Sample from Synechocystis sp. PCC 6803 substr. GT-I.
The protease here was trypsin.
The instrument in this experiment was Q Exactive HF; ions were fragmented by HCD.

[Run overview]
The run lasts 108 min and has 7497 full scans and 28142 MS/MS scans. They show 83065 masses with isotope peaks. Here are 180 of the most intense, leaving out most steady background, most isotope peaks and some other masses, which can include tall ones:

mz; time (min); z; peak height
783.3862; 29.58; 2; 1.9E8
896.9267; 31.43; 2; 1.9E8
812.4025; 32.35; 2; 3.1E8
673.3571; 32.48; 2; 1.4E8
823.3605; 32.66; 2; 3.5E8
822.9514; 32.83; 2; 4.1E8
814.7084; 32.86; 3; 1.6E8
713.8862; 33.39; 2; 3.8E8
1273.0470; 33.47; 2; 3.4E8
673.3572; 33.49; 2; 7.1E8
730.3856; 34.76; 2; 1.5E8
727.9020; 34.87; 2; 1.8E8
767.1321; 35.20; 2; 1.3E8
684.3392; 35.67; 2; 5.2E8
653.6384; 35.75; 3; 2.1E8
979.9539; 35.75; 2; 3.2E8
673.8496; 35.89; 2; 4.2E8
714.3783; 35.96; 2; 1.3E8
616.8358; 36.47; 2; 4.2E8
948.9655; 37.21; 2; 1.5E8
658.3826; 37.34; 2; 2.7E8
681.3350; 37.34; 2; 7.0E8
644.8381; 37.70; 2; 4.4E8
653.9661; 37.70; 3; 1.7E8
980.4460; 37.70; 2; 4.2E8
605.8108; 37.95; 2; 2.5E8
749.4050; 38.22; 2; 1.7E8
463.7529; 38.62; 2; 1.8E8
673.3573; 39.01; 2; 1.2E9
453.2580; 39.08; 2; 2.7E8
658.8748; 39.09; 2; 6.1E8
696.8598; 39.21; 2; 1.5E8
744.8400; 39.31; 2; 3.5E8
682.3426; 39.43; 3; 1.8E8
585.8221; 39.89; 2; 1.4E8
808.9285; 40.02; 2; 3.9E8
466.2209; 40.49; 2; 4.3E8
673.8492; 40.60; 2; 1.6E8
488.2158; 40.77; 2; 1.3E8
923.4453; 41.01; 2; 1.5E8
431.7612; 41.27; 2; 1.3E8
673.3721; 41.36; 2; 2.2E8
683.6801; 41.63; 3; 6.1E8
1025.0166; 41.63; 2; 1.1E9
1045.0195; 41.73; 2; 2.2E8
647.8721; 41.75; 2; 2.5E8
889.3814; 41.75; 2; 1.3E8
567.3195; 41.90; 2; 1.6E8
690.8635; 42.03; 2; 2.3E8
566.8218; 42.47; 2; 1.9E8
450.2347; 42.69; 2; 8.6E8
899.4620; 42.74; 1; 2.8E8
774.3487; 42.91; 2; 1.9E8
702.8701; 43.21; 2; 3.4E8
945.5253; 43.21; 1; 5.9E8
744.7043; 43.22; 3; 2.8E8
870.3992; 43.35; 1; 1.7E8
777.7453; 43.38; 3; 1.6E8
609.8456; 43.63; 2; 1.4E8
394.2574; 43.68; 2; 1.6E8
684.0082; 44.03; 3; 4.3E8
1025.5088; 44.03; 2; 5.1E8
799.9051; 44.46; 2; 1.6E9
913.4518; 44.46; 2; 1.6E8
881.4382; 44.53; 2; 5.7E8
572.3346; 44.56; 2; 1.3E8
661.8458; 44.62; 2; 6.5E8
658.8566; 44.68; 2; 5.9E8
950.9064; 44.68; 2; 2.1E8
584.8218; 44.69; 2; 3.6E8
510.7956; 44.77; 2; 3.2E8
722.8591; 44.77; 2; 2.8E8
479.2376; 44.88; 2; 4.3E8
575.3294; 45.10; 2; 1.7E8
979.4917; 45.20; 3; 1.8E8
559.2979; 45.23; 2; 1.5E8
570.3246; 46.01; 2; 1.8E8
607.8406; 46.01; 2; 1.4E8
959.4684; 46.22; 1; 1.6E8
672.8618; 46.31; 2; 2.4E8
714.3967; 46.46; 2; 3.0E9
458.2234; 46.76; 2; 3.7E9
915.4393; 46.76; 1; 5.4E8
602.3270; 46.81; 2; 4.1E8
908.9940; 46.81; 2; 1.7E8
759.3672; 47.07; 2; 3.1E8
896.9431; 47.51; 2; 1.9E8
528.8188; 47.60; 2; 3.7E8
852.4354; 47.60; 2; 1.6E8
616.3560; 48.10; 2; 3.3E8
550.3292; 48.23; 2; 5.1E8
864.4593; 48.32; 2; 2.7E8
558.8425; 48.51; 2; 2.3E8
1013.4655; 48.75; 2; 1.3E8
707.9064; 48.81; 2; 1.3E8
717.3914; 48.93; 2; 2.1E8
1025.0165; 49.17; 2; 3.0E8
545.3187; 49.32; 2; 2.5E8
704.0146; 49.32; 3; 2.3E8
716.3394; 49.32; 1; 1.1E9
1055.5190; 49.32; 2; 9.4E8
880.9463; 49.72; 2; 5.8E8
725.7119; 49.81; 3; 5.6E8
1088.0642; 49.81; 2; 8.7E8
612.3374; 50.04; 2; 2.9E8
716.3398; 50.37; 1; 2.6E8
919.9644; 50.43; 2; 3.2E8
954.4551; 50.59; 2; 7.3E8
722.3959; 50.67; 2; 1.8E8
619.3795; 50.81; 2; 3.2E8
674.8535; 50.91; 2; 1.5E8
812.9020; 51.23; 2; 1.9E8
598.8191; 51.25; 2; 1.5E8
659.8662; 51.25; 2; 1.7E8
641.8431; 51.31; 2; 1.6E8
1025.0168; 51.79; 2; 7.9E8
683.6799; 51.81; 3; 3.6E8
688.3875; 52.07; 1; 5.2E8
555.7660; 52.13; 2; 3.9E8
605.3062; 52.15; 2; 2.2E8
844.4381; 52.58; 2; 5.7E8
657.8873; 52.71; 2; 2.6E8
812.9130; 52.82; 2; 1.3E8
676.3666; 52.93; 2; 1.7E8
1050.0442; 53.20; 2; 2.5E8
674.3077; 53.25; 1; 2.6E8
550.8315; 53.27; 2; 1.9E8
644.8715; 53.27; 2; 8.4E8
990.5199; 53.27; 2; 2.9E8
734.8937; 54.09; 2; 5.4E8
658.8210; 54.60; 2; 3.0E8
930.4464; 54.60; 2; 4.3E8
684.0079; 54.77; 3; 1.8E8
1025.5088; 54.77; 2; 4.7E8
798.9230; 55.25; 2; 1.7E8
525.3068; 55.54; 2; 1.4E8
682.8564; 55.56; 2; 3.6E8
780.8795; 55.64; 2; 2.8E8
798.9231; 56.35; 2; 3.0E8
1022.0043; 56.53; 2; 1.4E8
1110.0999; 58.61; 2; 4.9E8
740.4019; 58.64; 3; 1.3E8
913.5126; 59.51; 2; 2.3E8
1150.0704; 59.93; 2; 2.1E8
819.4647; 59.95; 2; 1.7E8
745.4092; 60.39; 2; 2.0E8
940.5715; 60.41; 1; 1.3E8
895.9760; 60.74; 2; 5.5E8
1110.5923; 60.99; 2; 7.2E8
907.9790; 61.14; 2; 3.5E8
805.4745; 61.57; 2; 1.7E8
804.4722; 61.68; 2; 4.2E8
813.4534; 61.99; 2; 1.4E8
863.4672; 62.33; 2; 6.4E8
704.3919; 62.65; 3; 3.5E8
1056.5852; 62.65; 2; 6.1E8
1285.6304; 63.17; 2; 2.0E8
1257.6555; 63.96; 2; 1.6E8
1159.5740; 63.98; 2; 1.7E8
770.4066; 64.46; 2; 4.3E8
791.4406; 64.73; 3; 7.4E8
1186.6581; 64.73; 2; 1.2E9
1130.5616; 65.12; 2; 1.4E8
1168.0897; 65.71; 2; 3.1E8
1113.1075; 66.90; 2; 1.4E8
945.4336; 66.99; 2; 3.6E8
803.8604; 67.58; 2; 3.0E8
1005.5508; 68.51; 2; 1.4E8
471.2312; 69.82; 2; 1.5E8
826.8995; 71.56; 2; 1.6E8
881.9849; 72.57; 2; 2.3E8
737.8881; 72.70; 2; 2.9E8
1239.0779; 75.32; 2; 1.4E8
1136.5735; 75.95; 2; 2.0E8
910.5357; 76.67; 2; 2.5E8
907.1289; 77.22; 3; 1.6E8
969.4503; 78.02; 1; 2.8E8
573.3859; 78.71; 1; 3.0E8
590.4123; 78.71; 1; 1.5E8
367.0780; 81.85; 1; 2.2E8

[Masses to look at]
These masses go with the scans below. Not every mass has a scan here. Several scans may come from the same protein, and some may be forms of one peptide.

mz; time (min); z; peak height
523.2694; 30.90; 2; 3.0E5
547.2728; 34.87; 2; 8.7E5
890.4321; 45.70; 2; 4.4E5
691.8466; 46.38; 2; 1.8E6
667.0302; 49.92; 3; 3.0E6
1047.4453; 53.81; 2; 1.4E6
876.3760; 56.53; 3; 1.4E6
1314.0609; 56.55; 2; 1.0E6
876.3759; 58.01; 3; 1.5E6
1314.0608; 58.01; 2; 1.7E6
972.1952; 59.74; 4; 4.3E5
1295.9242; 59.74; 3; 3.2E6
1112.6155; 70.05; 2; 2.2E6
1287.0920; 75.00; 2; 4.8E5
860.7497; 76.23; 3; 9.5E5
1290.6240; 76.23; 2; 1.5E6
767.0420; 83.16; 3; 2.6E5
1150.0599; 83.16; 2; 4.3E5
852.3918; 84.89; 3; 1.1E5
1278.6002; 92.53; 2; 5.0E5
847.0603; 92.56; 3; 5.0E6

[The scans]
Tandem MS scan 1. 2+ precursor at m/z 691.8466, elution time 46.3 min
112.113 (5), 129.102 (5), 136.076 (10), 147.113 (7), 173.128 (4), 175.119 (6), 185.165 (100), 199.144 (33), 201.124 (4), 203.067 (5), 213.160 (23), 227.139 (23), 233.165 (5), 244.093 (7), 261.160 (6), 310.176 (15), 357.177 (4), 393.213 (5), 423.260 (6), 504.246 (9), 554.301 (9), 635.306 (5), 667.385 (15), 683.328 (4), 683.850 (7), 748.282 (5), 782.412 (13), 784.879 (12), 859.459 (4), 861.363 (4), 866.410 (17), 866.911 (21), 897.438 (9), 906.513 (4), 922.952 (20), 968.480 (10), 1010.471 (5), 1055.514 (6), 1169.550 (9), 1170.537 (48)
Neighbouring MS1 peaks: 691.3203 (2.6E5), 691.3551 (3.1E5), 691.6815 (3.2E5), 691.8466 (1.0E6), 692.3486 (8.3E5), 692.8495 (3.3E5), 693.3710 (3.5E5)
Ion assignments:
  129.102 y1-H2O
  136.076 immonium Y
  147.113 y1
  185.165 a2
  203.067 internal N(+0.98)S
  213.160 b2
  310.176 y2
  423.260 y3
  554.301 y4
  635.306 y11^2
  667.385 y5
  782.412 y6
  897.438 y7
  968.480 y8
  1055.514 y9
  1170.537 y10
Candidate: LVN(+0.98)SADN(+0.98)LMIYK, firm

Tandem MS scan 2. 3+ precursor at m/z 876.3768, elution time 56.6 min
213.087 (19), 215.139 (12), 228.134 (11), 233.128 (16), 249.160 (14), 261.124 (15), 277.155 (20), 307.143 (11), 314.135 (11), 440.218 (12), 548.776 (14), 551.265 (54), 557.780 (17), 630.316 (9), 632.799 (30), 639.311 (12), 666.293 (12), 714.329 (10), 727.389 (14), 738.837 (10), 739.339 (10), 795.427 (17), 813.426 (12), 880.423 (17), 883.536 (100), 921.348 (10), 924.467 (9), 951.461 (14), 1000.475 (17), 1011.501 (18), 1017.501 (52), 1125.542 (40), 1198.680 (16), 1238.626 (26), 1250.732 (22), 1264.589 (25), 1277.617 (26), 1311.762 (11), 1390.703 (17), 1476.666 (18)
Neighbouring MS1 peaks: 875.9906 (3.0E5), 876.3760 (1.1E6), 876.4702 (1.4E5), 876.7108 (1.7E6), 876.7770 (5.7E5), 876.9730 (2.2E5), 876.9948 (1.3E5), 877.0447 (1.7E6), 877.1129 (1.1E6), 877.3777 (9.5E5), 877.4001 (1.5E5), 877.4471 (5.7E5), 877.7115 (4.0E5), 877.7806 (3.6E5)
Ion assignments:
  307.143 y2
  314.135 internal PN(+0.98)T
  551.265 y4
  632.799 y11^2
  666.293 y5
  738.837 y13^2
  739.339 y13^2 iso1
  880.423 y7
  921.348 b8
  951.461 y8
  1264.589 y11
  1476.666 y13
Candidate: AINESDMC(+57.02)MVPDPN(+0.98)TATIDPFC(+57.02)K, good

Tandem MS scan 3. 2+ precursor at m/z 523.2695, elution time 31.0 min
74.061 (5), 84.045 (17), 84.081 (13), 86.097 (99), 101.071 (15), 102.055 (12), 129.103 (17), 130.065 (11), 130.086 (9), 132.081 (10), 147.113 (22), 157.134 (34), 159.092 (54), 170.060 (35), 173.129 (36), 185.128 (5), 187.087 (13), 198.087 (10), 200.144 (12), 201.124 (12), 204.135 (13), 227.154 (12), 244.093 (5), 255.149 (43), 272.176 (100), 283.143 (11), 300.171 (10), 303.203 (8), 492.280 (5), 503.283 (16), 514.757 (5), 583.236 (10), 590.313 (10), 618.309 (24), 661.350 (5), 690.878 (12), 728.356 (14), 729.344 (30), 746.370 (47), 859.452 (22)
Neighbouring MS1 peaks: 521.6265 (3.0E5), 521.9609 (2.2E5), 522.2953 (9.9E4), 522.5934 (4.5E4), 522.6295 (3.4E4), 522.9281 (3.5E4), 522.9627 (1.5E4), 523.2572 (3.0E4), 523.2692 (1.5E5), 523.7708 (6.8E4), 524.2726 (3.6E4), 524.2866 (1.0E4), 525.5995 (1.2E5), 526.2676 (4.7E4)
Ion assignments:
  84.045 immonium E-H2O
  84.081 immonium K-NH3
  86.097 immonium L/I
  101.071 immonium Q
  102.055 immonium E
  129.103 y1-H2O
  130.086 y1-NH3
  147.113 y1
  159.092 immonium W
  244.093 internal QD
  272.176 a2
  300.171 b2
  503.283 y4
  514.757 p-NH3^2
  618.309 y5
  728.356 y6-H2O
  729.344 y6-NH3
  746.370 y6
  859.452 y7
Candidate: WIQDENIK, firm

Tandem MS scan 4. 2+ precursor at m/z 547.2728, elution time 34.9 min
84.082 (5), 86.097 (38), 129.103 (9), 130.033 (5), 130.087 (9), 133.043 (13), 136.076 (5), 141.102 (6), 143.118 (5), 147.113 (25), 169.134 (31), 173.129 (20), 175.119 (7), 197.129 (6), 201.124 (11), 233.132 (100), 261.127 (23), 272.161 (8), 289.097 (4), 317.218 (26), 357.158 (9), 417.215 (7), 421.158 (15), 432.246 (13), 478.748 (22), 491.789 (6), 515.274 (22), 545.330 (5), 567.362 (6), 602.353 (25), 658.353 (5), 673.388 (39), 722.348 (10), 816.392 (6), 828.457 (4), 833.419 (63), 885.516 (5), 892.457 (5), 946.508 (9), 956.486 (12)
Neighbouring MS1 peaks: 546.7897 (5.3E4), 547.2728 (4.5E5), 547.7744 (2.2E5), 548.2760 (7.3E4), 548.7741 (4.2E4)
Ion assignments:
  84.082 immonium K-NH3
  86.097 immonium L/I
  129.103 y1-H2O
  130.087 y1-NH3
  133.043 immonium C(cam)
  147.113 y1
  197.129 b2-CH4SO
  233.132 a2
  261.127 b2
  289.097 internal C(+57.02)AG
  317.218 y3
  357.158 b3-CH4SO
  417.215 y8^2
  421.158 b3
  432.246 y4
  515.274 p-CH4SO^2
  545.330 y5
  602.353 y6
  673.388 y7
  816.392 y8-NH3
  833.419 y8
  946.508 y9
Candidate: M(+15.99)LC(+57.02)AGIDGIK, firm

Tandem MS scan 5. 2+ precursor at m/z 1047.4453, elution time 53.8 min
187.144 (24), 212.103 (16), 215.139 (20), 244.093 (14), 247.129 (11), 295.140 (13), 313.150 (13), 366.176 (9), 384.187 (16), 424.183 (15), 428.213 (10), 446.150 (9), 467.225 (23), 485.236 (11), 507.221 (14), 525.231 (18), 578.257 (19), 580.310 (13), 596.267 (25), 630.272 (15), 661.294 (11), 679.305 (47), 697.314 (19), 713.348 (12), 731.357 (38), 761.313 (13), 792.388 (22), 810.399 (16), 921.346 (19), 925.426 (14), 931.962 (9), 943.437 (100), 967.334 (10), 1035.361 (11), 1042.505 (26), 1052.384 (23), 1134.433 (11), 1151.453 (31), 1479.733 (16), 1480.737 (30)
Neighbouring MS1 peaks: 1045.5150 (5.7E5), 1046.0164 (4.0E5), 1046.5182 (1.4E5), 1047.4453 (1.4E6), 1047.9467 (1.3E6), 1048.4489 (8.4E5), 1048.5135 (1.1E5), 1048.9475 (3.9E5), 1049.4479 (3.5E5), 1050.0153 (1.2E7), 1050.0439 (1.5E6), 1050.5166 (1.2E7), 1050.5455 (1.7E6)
Against scan 2, the neutral mass is about 533.23 Da lighter. The peaks in common include that scan's b8. Moved by the same mass: that scan's y11 to 731.357 (y7 here), y13 to 943.437 (y9 here).
Ion assignments:
  187.144 internal TI-CO
  212.103 internal PN
  215.139 internal TI
  244.093 internal NE
  247.129 y2
  295.140 internal PNT-H2O
  313.150 internal PNT
  384.187 internal PNTA
  424.183 internal PDPN
  428.213 b4
  446.150 internal NESD
  485.236 internal PNTAT
  525.231 internal PDPNT
  596.267 internal PDPNTA
  630.272 b6
  713.348 y7-H2O
  731.357 y7
  761.313 b7
  921.346 b8
  925.426 y9-H2O
  943.437 y9
  1035.361 b9-NH3
  1042.505 y10
  1052.384 b9
  1134.433 b10-NH3
  1151.453 b10
Candidate: AINESDMC(+57.02)MVPDPNTATID, good

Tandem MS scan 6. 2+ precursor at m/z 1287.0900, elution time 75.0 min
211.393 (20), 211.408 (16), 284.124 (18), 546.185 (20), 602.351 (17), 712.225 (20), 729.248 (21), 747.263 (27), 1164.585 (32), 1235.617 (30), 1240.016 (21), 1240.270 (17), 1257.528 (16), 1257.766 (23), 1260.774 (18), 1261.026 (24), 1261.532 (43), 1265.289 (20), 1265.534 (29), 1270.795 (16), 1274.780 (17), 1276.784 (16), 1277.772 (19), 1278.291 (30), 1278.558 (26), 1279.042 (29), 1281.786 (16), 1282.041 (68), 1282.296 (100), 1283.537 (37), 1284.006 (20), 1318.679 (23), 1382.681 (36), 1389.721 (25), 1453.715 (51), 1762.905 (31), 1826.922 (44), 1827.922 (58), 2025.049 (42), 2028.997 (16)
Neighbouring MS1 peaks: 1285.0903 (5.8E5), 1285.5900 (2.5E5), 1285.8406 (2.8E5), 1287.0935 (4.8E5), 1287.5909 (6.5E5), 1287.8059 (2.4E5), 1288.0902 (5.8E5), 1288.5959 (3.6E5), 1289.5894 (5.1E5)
Ion assignments:
  284.124 internal PDA
  602.351 y6
  729.248 b7-H2O
  747.263 b7
  1164.585 y11
  1235.617 y12
  1318.679 y13-CH4SO
  1382.681 y13
  1389.721 y14-CH4SO
  1453.715 y14
  1826.922 y17
  1827.922 y17 iso1
  2028.997 y19
Candidate: C(+57.02)PDATSN(+0.98)PYLAFAAM(+15.99)LC(+57.02)AGIDGIK, fair

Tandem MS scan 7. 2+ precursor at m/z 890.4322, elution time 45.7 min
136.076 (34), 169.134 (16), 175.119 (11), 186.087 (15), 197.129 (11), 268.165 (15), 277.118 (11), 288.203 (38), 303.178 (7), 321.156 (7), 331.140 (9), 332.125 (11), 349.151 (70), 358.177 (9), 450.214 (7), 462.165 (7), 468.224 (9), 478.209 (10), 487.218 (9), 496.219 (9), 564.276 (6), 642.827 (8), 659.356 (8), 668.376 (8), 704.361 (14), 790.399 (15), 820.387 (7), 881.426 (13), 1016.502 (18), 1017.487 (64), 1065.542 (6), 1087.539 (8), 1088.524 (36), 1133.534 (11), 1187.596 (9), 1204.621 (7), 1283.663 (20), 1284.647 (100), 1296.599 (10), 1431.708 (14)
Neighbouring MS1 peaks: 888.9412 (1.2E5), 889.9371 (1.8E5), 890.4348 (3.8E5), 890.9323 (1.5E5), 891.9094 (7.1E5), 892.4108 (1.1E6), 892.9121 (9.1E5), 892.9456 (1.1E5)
Ion assignments:
  136.076 immonium Y
  169.134 internal PV-CO
  175.119 y1
  186.087 b2
  197.129 internal PV
  268.165 internal PVA
  288.203 y2
  321.156 a3
  331.140 b3-H2O
  332.125 b3-NH3
  349.151 b3
  468.224 a4
  478.209 b4-H2O
  496.219 b4
  642.827 y12^2
  704.361 y6
  881.426 p-H2O^2
  1017.487 y9
  1088.524 y10
  1187.596 y11
  1284.647 y12
  1431.708 y13
Candidate: QGYFPVAPTDTAQ(+0.98)DIR, good

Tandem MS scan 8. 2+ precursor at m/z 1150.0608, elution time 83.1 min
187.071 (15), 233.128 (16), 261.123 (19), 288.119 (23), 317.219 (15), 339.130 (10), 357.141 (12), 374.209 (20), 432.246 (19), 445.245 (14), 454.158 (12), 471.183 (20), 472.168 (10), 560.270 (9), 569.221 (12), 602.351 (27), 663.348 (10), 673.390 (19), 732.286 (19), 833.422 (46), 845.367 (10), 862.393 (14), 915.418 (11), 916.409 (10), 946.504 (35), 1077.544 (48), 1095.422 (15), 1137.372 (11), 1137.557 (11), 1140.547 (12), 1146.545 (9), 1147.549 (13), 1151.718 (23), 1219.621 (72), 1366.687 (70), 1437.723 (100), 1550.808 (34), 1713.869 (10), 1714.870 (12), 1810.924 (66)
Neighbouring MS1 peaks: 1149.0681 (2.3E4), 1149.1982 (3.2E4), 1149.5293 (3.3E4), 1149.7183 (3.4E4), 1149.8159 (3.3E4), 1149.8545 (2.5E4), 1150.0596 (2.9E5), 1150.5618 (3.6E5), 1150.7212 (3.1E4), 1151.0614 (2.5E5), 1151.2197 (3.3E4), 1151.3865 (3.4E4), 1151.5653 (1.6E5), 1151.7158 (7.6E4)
Relative to scan 4, this peptide measures about 1205.58 Da heavier. The peaks in common include that scan's y3, y4, y6, y7, y8 and y9.
Ion assignments:
  187.071 b2
  233.128 internal PY-CO
  261.123 internal PY
  288.119 b3
  317.219 y3
  357.141 b4-H2O
  374.209 internal PYL
  432.246 y4
  445.245 internal PYLA
  471.183 b5-H2O
  472.168 b5-NH3
  569.221 b6-NH3
  602.351 y6
  663.348 internal PYLAFA
  673.390 y7
  732.286 b7-NH3
  833.422 y8
  845.367 b8-NH3
  862.393 b8
  915.418 b9-H2O
  916.409 b9-NH3
  946.504 y9
  1077.544 y10
  1219.621 y12
  1366.687 y13
  1437.723 y14
  1550.808 y15
  1713.869 y16
  1714.870 y16 iso1
  1810.924 y17
Candidate: DATSNPYLAFAAMLC(+57.02)AGIDGIK, firm

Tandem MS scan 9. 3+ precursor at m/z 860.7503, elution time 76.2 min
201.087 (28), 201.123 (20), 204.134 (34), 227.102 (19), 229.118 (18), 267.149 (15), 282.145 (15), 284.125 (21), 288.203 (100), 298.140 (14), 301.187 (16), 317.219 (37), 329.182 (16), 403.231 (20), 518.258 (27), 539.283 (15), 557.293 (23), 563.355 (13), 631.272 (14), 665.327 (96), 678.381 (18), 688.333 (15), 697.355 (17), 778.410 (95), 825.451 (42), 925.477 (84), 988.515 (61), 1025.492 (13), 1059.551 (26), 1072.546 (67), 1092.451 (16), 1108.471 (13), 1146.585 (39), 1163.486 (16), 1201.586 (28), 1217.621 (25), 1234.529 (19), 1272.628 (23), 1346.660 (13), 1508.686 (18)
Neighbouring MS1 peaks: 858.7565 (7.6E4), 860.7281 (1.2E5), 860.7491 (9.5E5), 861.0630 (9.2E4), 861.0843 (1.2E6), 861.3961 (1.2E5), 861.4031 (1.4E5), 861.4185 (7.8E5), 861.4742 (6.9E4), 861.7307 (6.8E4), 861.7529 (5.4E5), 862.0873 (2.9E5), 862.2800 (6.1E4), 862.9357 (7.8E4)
Ion assignments:
  201.087 internal EA
  201.123 internal TV
  227.102 internal PE
  284.125 internal GPE
  288.203 y2
  298.140 internal PEA
  301.187 a4
  329.182 b4
  403.231 y3
  518.258 y4
  665.327 y5
  697.355 b8-H2O
  778.410 y6
  925.477 y7
  1025.492 b10
  1072.546 y8
  1201.586 y9
  1272.628 y10
  1508.686 b15
Candidate: GTGIADTVYFGPEAEFFLFDDIR, firm
Likely interfering peptide: EVASGLMSSDDAAEASAYFDFVIGK [z=3] - y2 204.134, b2 229.118, y3 317.219, b6 557.293, y5 563.355, y6 678.381, b7 688.333, y7 825.451, y8 988.515, y9 1059.551, b11 1092.451, y10 1146.585, b12 1163.486, y11 1217.621, b13 1234.529, y12 1346.660

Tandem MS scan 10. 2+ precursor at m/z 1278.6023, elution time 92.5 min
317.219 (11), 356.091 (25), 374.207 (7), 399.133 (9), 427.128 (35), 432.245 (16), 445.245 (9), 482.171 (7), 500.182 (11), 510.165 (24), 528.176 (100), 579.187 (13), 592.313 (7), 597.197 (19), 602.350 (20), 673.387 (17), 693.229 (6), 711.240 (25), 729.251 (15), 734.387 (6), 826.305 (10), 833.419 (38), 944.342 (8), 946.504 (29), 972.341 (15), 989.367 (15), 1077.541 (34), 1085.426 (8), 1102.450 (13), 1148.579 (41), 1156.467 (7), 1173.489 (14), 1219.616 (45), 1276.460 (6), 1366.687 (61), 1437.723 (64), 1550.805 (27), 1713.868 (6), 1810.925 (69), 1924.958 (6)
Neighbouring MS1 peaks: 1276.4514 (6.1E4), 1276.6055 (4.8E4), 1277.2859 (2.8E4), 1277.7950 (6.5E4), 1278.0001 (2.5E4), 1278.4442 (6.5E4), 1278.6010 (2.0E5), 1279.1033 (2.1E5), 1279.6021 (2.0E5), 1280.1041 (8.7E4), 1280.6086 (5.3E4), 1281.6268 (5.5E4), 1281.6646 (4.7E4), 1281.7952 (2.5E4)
Relative to scan 8, this peptide measures about 257.08 Da heavier. The peaks in common include that scan's y9, y10, y12, y13, y14, y15, y16 and y17.
Ion assignments:
  317.219 y3
  374.207 internal PYL
  432.245 y4
  445.245 internal PYLA
  592.313 internal PYLAF
  602.350 y6
  673.387 y7
  729.251 b7-NH3
  826.305 b8-NH3
  833.419 y8
  946.504 y9
  989.367 b9-NH3
  1077.541 y10
  1102.450 b10-NH3
  1148.579 y11
  1173.489 b11-NH3
  1219.616 y12
  1366.687 y13
  1437.723 y14
  1550.805 y15
  1713.868 y16
  1810.925 y17
  1924.958 y18
Candidate: C(+57.02)PDATSNPYLAFAAMLC(+57.02)AGIDGIK, firm

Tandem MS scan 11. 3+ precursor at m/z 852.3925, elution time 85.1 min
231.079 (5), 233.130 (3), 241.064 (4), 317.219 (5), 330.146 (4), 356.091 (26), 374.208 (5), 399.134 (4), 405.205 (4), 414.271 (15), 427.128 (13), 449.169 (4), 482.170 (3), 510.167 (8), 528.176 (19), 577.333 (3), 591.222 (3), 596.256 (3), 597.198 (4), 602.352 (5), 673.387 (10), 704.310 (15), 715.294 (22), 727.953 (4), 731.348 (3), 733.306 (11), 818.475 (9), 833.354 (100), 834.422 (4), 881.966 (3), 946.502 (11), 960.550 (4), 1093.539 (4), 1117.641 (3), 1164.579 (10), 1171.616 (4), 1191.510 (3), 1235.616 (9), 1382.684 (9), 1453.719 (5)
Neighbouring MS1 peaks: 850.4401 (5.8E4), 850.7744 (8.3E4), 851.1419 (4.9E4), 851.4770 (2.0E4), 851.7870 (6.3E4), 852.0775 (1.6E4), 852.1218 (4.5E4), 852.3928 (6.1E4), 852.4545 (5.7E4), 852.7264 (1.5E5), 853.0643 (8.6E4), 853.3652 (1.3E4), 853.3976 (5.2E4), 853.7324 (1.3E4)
Compared with scan 10, this peptide measures about 1.03 Da lighter. Recurring here: scan 10's y3, y6, y7 and y9.
Ion assignments:
  241.064 b2
  317.219 y3
  356.091 b3
  374.208 internal PYL
  399.134 a4
  427.128 b4
  510.167 b5-H2O
  528.176 b5
  597.198 b6-H2O
  602.352 y6
  673.387 y7
  946.502 y9
  1093.539 y10
  1164.579 y11
  1171.616 y12-CH4SO
  1235.616 y12
  1382.684 y13
  1453.719 y14
Candidate: C(+39.99)PDATSNPYLAFAAM(+15.99)LC(+57.02)AGIDGIK, fair

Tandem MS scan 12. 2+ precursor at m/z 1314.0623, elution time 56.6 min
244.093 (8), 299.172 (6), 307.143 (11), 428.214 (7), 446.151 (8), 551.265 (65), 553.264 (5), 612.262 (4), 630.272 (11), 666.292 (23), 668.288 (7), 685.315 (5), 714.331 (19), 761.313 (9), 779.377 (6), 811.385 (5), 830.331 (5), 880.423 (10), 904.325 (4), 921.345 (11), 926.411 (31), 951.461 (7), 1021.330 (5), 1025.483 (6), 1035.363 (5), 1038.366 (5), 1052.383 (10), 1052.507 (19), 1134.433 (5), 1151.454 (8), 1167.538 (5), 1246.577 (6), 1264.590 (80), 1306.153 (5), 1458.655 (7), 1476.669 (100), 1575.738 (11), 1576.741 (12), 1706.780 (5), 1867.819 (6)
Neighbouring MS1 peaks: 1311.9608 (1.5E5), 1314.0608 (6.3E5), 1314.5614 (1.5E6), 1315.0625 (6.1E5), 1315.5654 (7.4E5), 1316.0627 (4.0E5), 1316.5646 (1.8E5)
Same neutral mass as scan 2, in a different charge state and at about the same time. Recurring here: that scan's b8, y2, y4, y5, y7, y8, y11 and y13.
Ion assignments:
  244.093 internal NE
  299.172 b3
  307.143 y2
  428.214 b4
  446.151 internal NESD
  551.265 y4
  612.262 b6-H2O
  630.272 b6
  666.292 y5
  761.313 b7
  779.377 y6
  880.423 y7
  904.325 b8-NH3
  921.345 b8
  951.461 y8
  1035.363 b9-NH3
  1052.383 b9
  1052.507 y9
  1134.433 b10-NH3
  1151.454 b10
  1167.538 y10
  1246.577 y11-H2O
  1264.590 y11
  1458.655 y13-H2O
  1476.669 y13
  1575.738 y14
  1576.741 y14 iso1
  1706.780 y15
Candidate: AINESDMC(+57.02)MVPDPN(+0.98)TATIDPFC(+57.02)K, firm

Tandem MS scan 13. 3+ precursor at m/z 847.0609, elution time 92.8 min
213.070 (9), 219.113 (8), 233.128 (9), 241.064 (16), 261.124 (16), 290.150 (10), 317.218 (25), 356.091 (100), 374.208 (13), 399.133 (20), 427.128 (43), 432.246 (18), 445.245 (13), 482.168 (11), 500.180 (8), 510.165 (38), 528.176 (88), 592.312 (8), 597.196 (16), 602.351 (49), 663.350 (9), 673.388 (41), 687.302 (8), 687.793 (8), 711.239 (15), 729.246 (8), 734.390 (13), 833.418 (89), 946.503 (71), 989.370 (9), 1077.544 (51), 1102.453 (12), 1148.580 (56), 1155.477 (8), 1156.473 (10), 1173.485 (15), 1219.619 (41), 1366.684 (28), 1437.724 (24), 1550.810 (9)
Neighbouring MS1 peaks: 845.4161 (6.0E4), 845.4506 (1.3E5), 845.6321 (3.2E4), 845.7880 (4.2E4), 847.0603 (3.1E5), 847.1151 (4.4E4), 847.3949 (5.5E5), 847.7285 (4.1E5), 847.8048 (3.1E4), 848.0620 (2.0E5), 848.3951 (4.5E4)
Relative to scan 10, this peptide measures about 17.03 Da lighter. Shared peaks include that scan's y8, y9, y10, y11, y12, y13, y14 and y15.
Ion assignments:
  213.070 a2
  219.113 internal AF
  233.128 internal PY-CO
  241.064 b2
  261.124 internal PY
  290.150 internal AFA
  317.218 y3
  356.091 b3
  374.208 internal PYL
  399.133 a4
  427.128 b4
  432.246 y4
  445.245 internal PYLA
  500.180 a5
  510.165 b5-H2O
  528.176 b5
  592.312 internal PYLAF
  597.196 b6-H2O
  602.351 y6
  663.350 internal PYLAFA
  673.388 y7
  711.239 b7-H2O
  729.246 b7
  833.418 y8
  946.503 y9
  989.370 b9
  1077.544 y10
  1102.453 b10
  1148.580 y11
  1155.477 b11-H2O
  1156.473 b11-H2O iso1
  1173.485 b11
  1219.619 y12
  1366.684 y13
  1437.724 y14
  1550.810 y15
Candidate: C(+39.99)PDATSNPYLAFAAMLC(+57.02)AGIDGIK, fair

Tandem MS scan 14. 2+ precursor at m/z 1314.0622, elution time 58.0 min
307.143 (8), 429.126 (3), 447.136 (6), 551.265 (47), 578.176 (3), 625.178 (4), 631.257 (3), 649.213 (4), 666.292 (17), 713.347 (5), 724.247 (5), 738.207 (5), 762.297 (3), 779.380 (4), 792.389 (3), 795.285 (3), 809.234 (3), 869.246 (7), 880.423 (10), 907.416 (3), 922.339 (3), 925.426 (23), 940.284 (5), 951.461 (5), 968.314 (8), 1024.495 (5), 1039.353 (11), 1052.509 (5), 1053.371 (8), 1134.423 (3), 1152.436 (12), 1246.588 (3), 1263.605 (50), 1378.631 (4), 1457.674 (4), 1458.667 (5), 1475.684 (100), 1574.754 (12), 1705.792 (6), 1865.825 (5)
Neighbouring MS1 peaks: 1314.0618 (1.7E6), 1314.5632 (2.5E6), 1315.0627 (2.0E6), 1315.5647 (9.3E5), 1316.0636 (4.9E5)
Same precursor as scan 12. A modification may sit on another residue here, which would move the fragments between the two sites. Recurring here: that scan's y2, y4, y5, y6, y7, y8 and y9.
Ion assignments:
  307.143 y2
  447.136 internal N(+0.98)ESD
  551.265 y4
  631.257 b6
  666.292 y5
  762.297 b7
  779.380 y6
  880.423 y7
  951.461 y8
  1052.509 y9
  1053.371 b9
  1134.423 b10-H2O
  1152.436 b10
  1246.588 y11-NH3
  1263.605 y11
  1378.631 y12
  1457.674 y13-H2O
  1458.667 y13-NH3
  1475.684 y13
  1574.754 y14
  1705.792 y15
  1865.825 y16
Candidate: AIN(+0.98)ESDMC(+57.02)MVPDPNTATIDPFC(+57.02)K, good

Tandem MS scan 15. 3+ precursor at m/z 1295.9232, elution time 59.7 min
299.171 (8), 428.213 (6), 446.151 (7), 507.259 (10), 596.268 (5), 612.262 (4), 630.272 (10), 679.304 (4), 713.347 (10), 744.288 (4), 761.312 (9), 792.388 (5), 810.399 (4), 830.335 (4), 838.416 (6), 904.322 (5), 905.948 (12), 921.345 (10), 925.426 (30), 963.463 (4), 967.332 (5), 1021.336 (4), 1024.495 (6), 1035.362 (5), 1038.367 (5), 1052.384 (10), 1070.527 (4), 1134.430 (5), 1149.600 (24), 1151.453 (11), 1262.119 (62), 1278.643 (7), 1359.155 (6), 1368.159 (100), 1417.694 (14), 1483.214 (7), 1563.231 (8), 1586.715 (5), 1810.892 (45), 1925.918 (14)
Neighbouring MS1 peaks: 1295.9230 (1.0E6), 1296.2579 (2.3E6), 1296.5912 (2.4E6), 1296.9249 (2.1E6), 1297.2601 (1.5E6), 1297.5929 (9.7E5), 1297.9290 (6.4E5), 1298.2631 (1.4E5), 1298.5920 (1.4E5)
Compared with scan 5, this peptide measures about 1791.87 Da heavier. Shared peaks include that scan's b4, b6, b7, b8, b9 and b10.
Ion assignments:
  299.171 b3
  428.213 b4
  446.151 internal NESD
  507.259 y4
  596.268 internal PDPNTA
  612.262 b6-H2O
  630.272 b6
  744.288 b7-NH3
  761.312 b7
  838.416 y7
  904.322 b8-NH3
  905.948 y15^2
  921.345 b8
  963.463 y16^2
  1035.362 b9-NH3
  1052.384 b9
  1070.527 y18^2
  1134.430 b10-NH3
  1149.600 y10
  1151.453 b10
  1262.119 y22^2
  1278.643 y11
  1359.155 y24-H2O^2
  1368.159 y24^2
  1417.694 y25^2
  1483.214 y26^2
  1563.231 y27^2
  1810.892 y15
  1925.918 y16
Candidate: AINESDMC(+57.02)MVPDPNTATIDPFC(+57.02)KEPTLSMIC(+57.02)SIK, good

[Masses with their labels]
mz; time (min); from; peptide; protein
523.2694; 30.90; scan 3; WIQDENIK; glnA
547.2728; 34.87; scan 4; M(+15.99)LC(+57.02)AGIDGIK; glnA
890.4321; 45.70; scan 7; QGYFPVAPTDTAQ(+0.98)DIR; glnA
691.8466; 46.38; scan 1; LVN(+0.98)SADN(+0.98)LMIYK; glnA
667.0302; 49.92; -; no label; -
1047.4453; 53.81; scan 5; AINESDMC(+57.02)MVPDPNTATID; glnA
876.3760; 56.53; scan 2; AINESDMC(+57.02)MVPDPN(+0.98)TATIDPFC(+57.02)K; glnA
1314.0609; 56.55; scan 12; AINESDMC(+57.02)MVPDPN(+0.98)TATIDPFC(+57.02)K; glnA
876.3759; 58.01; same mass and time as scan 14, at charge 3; AIN(+0.98)ESDMC(+57.02)MVPDPNTATIDPFC(+57.02)K; glnA
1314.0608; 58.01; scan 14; AIN(+0.98)ESDMC(+57.02)MVPDPNTATIDPFC(+57.02)K; glnA
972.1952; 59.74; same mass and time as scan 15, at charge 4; AINESDMC(+57.02)MVPDPNTATIDPFC(+57.02)KEPTLSMIC(+57.02)SIK; glnA
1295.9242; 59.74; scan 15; AINESDMC(+57.02)MVPDPNTATIDPFC(+57.02)KEPTLSMIC(+57.02)SIK; glnA
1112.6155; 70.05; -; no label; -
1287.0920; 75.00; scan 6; C(+57.02)PDATSN(+0.98)PYLAFAAM(+15.99)LC(+57.02)AGIDGIK (uncertain); glnA, if the peptide is right
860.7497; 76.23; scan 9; GTGIADTVYFGPEAEFFLFDDIR; glnA
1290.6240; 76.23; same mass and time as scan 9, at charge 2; GTGIADTVYFGPEAEFFLFDDIR; glnA
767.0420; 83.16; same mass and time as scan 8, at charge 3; DATSNPYLAFAAMLC(+57.02)AGIDGIK; glnA
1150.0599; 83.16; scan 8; DATSNPYLAFAAMLC(+57.02)AGIDGIK; glnA
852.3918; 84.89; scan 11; C(+39.99)PDATSNPYLAFAAM(+15.99)LC(+57.02)AGIDGIK (uncertain); glnA, if the peptide is right
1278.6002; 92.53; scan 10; C(+57.02)PDATSNPYLAFAAMLC(+57.02)AGIDGIK; glnA
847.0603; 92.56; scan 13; C(+39.99)PDATSNPYLAFAAMLC(+57.02)AGIDGIK (uncertain); glnA, if the peptide is right

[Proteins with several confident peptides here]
- Scans 1, 2, 3, 4, 5, 7, 8, 9, 10, 12, 14 and 15: 10 peptides of Glutamine synthetase (glnA, P77961). These scans cover residues 11-18, 62-95, 120-142, 180-195, 231-242 and 364-387 of its 473 residues. Scans 6, 11 and 13 may belong here too.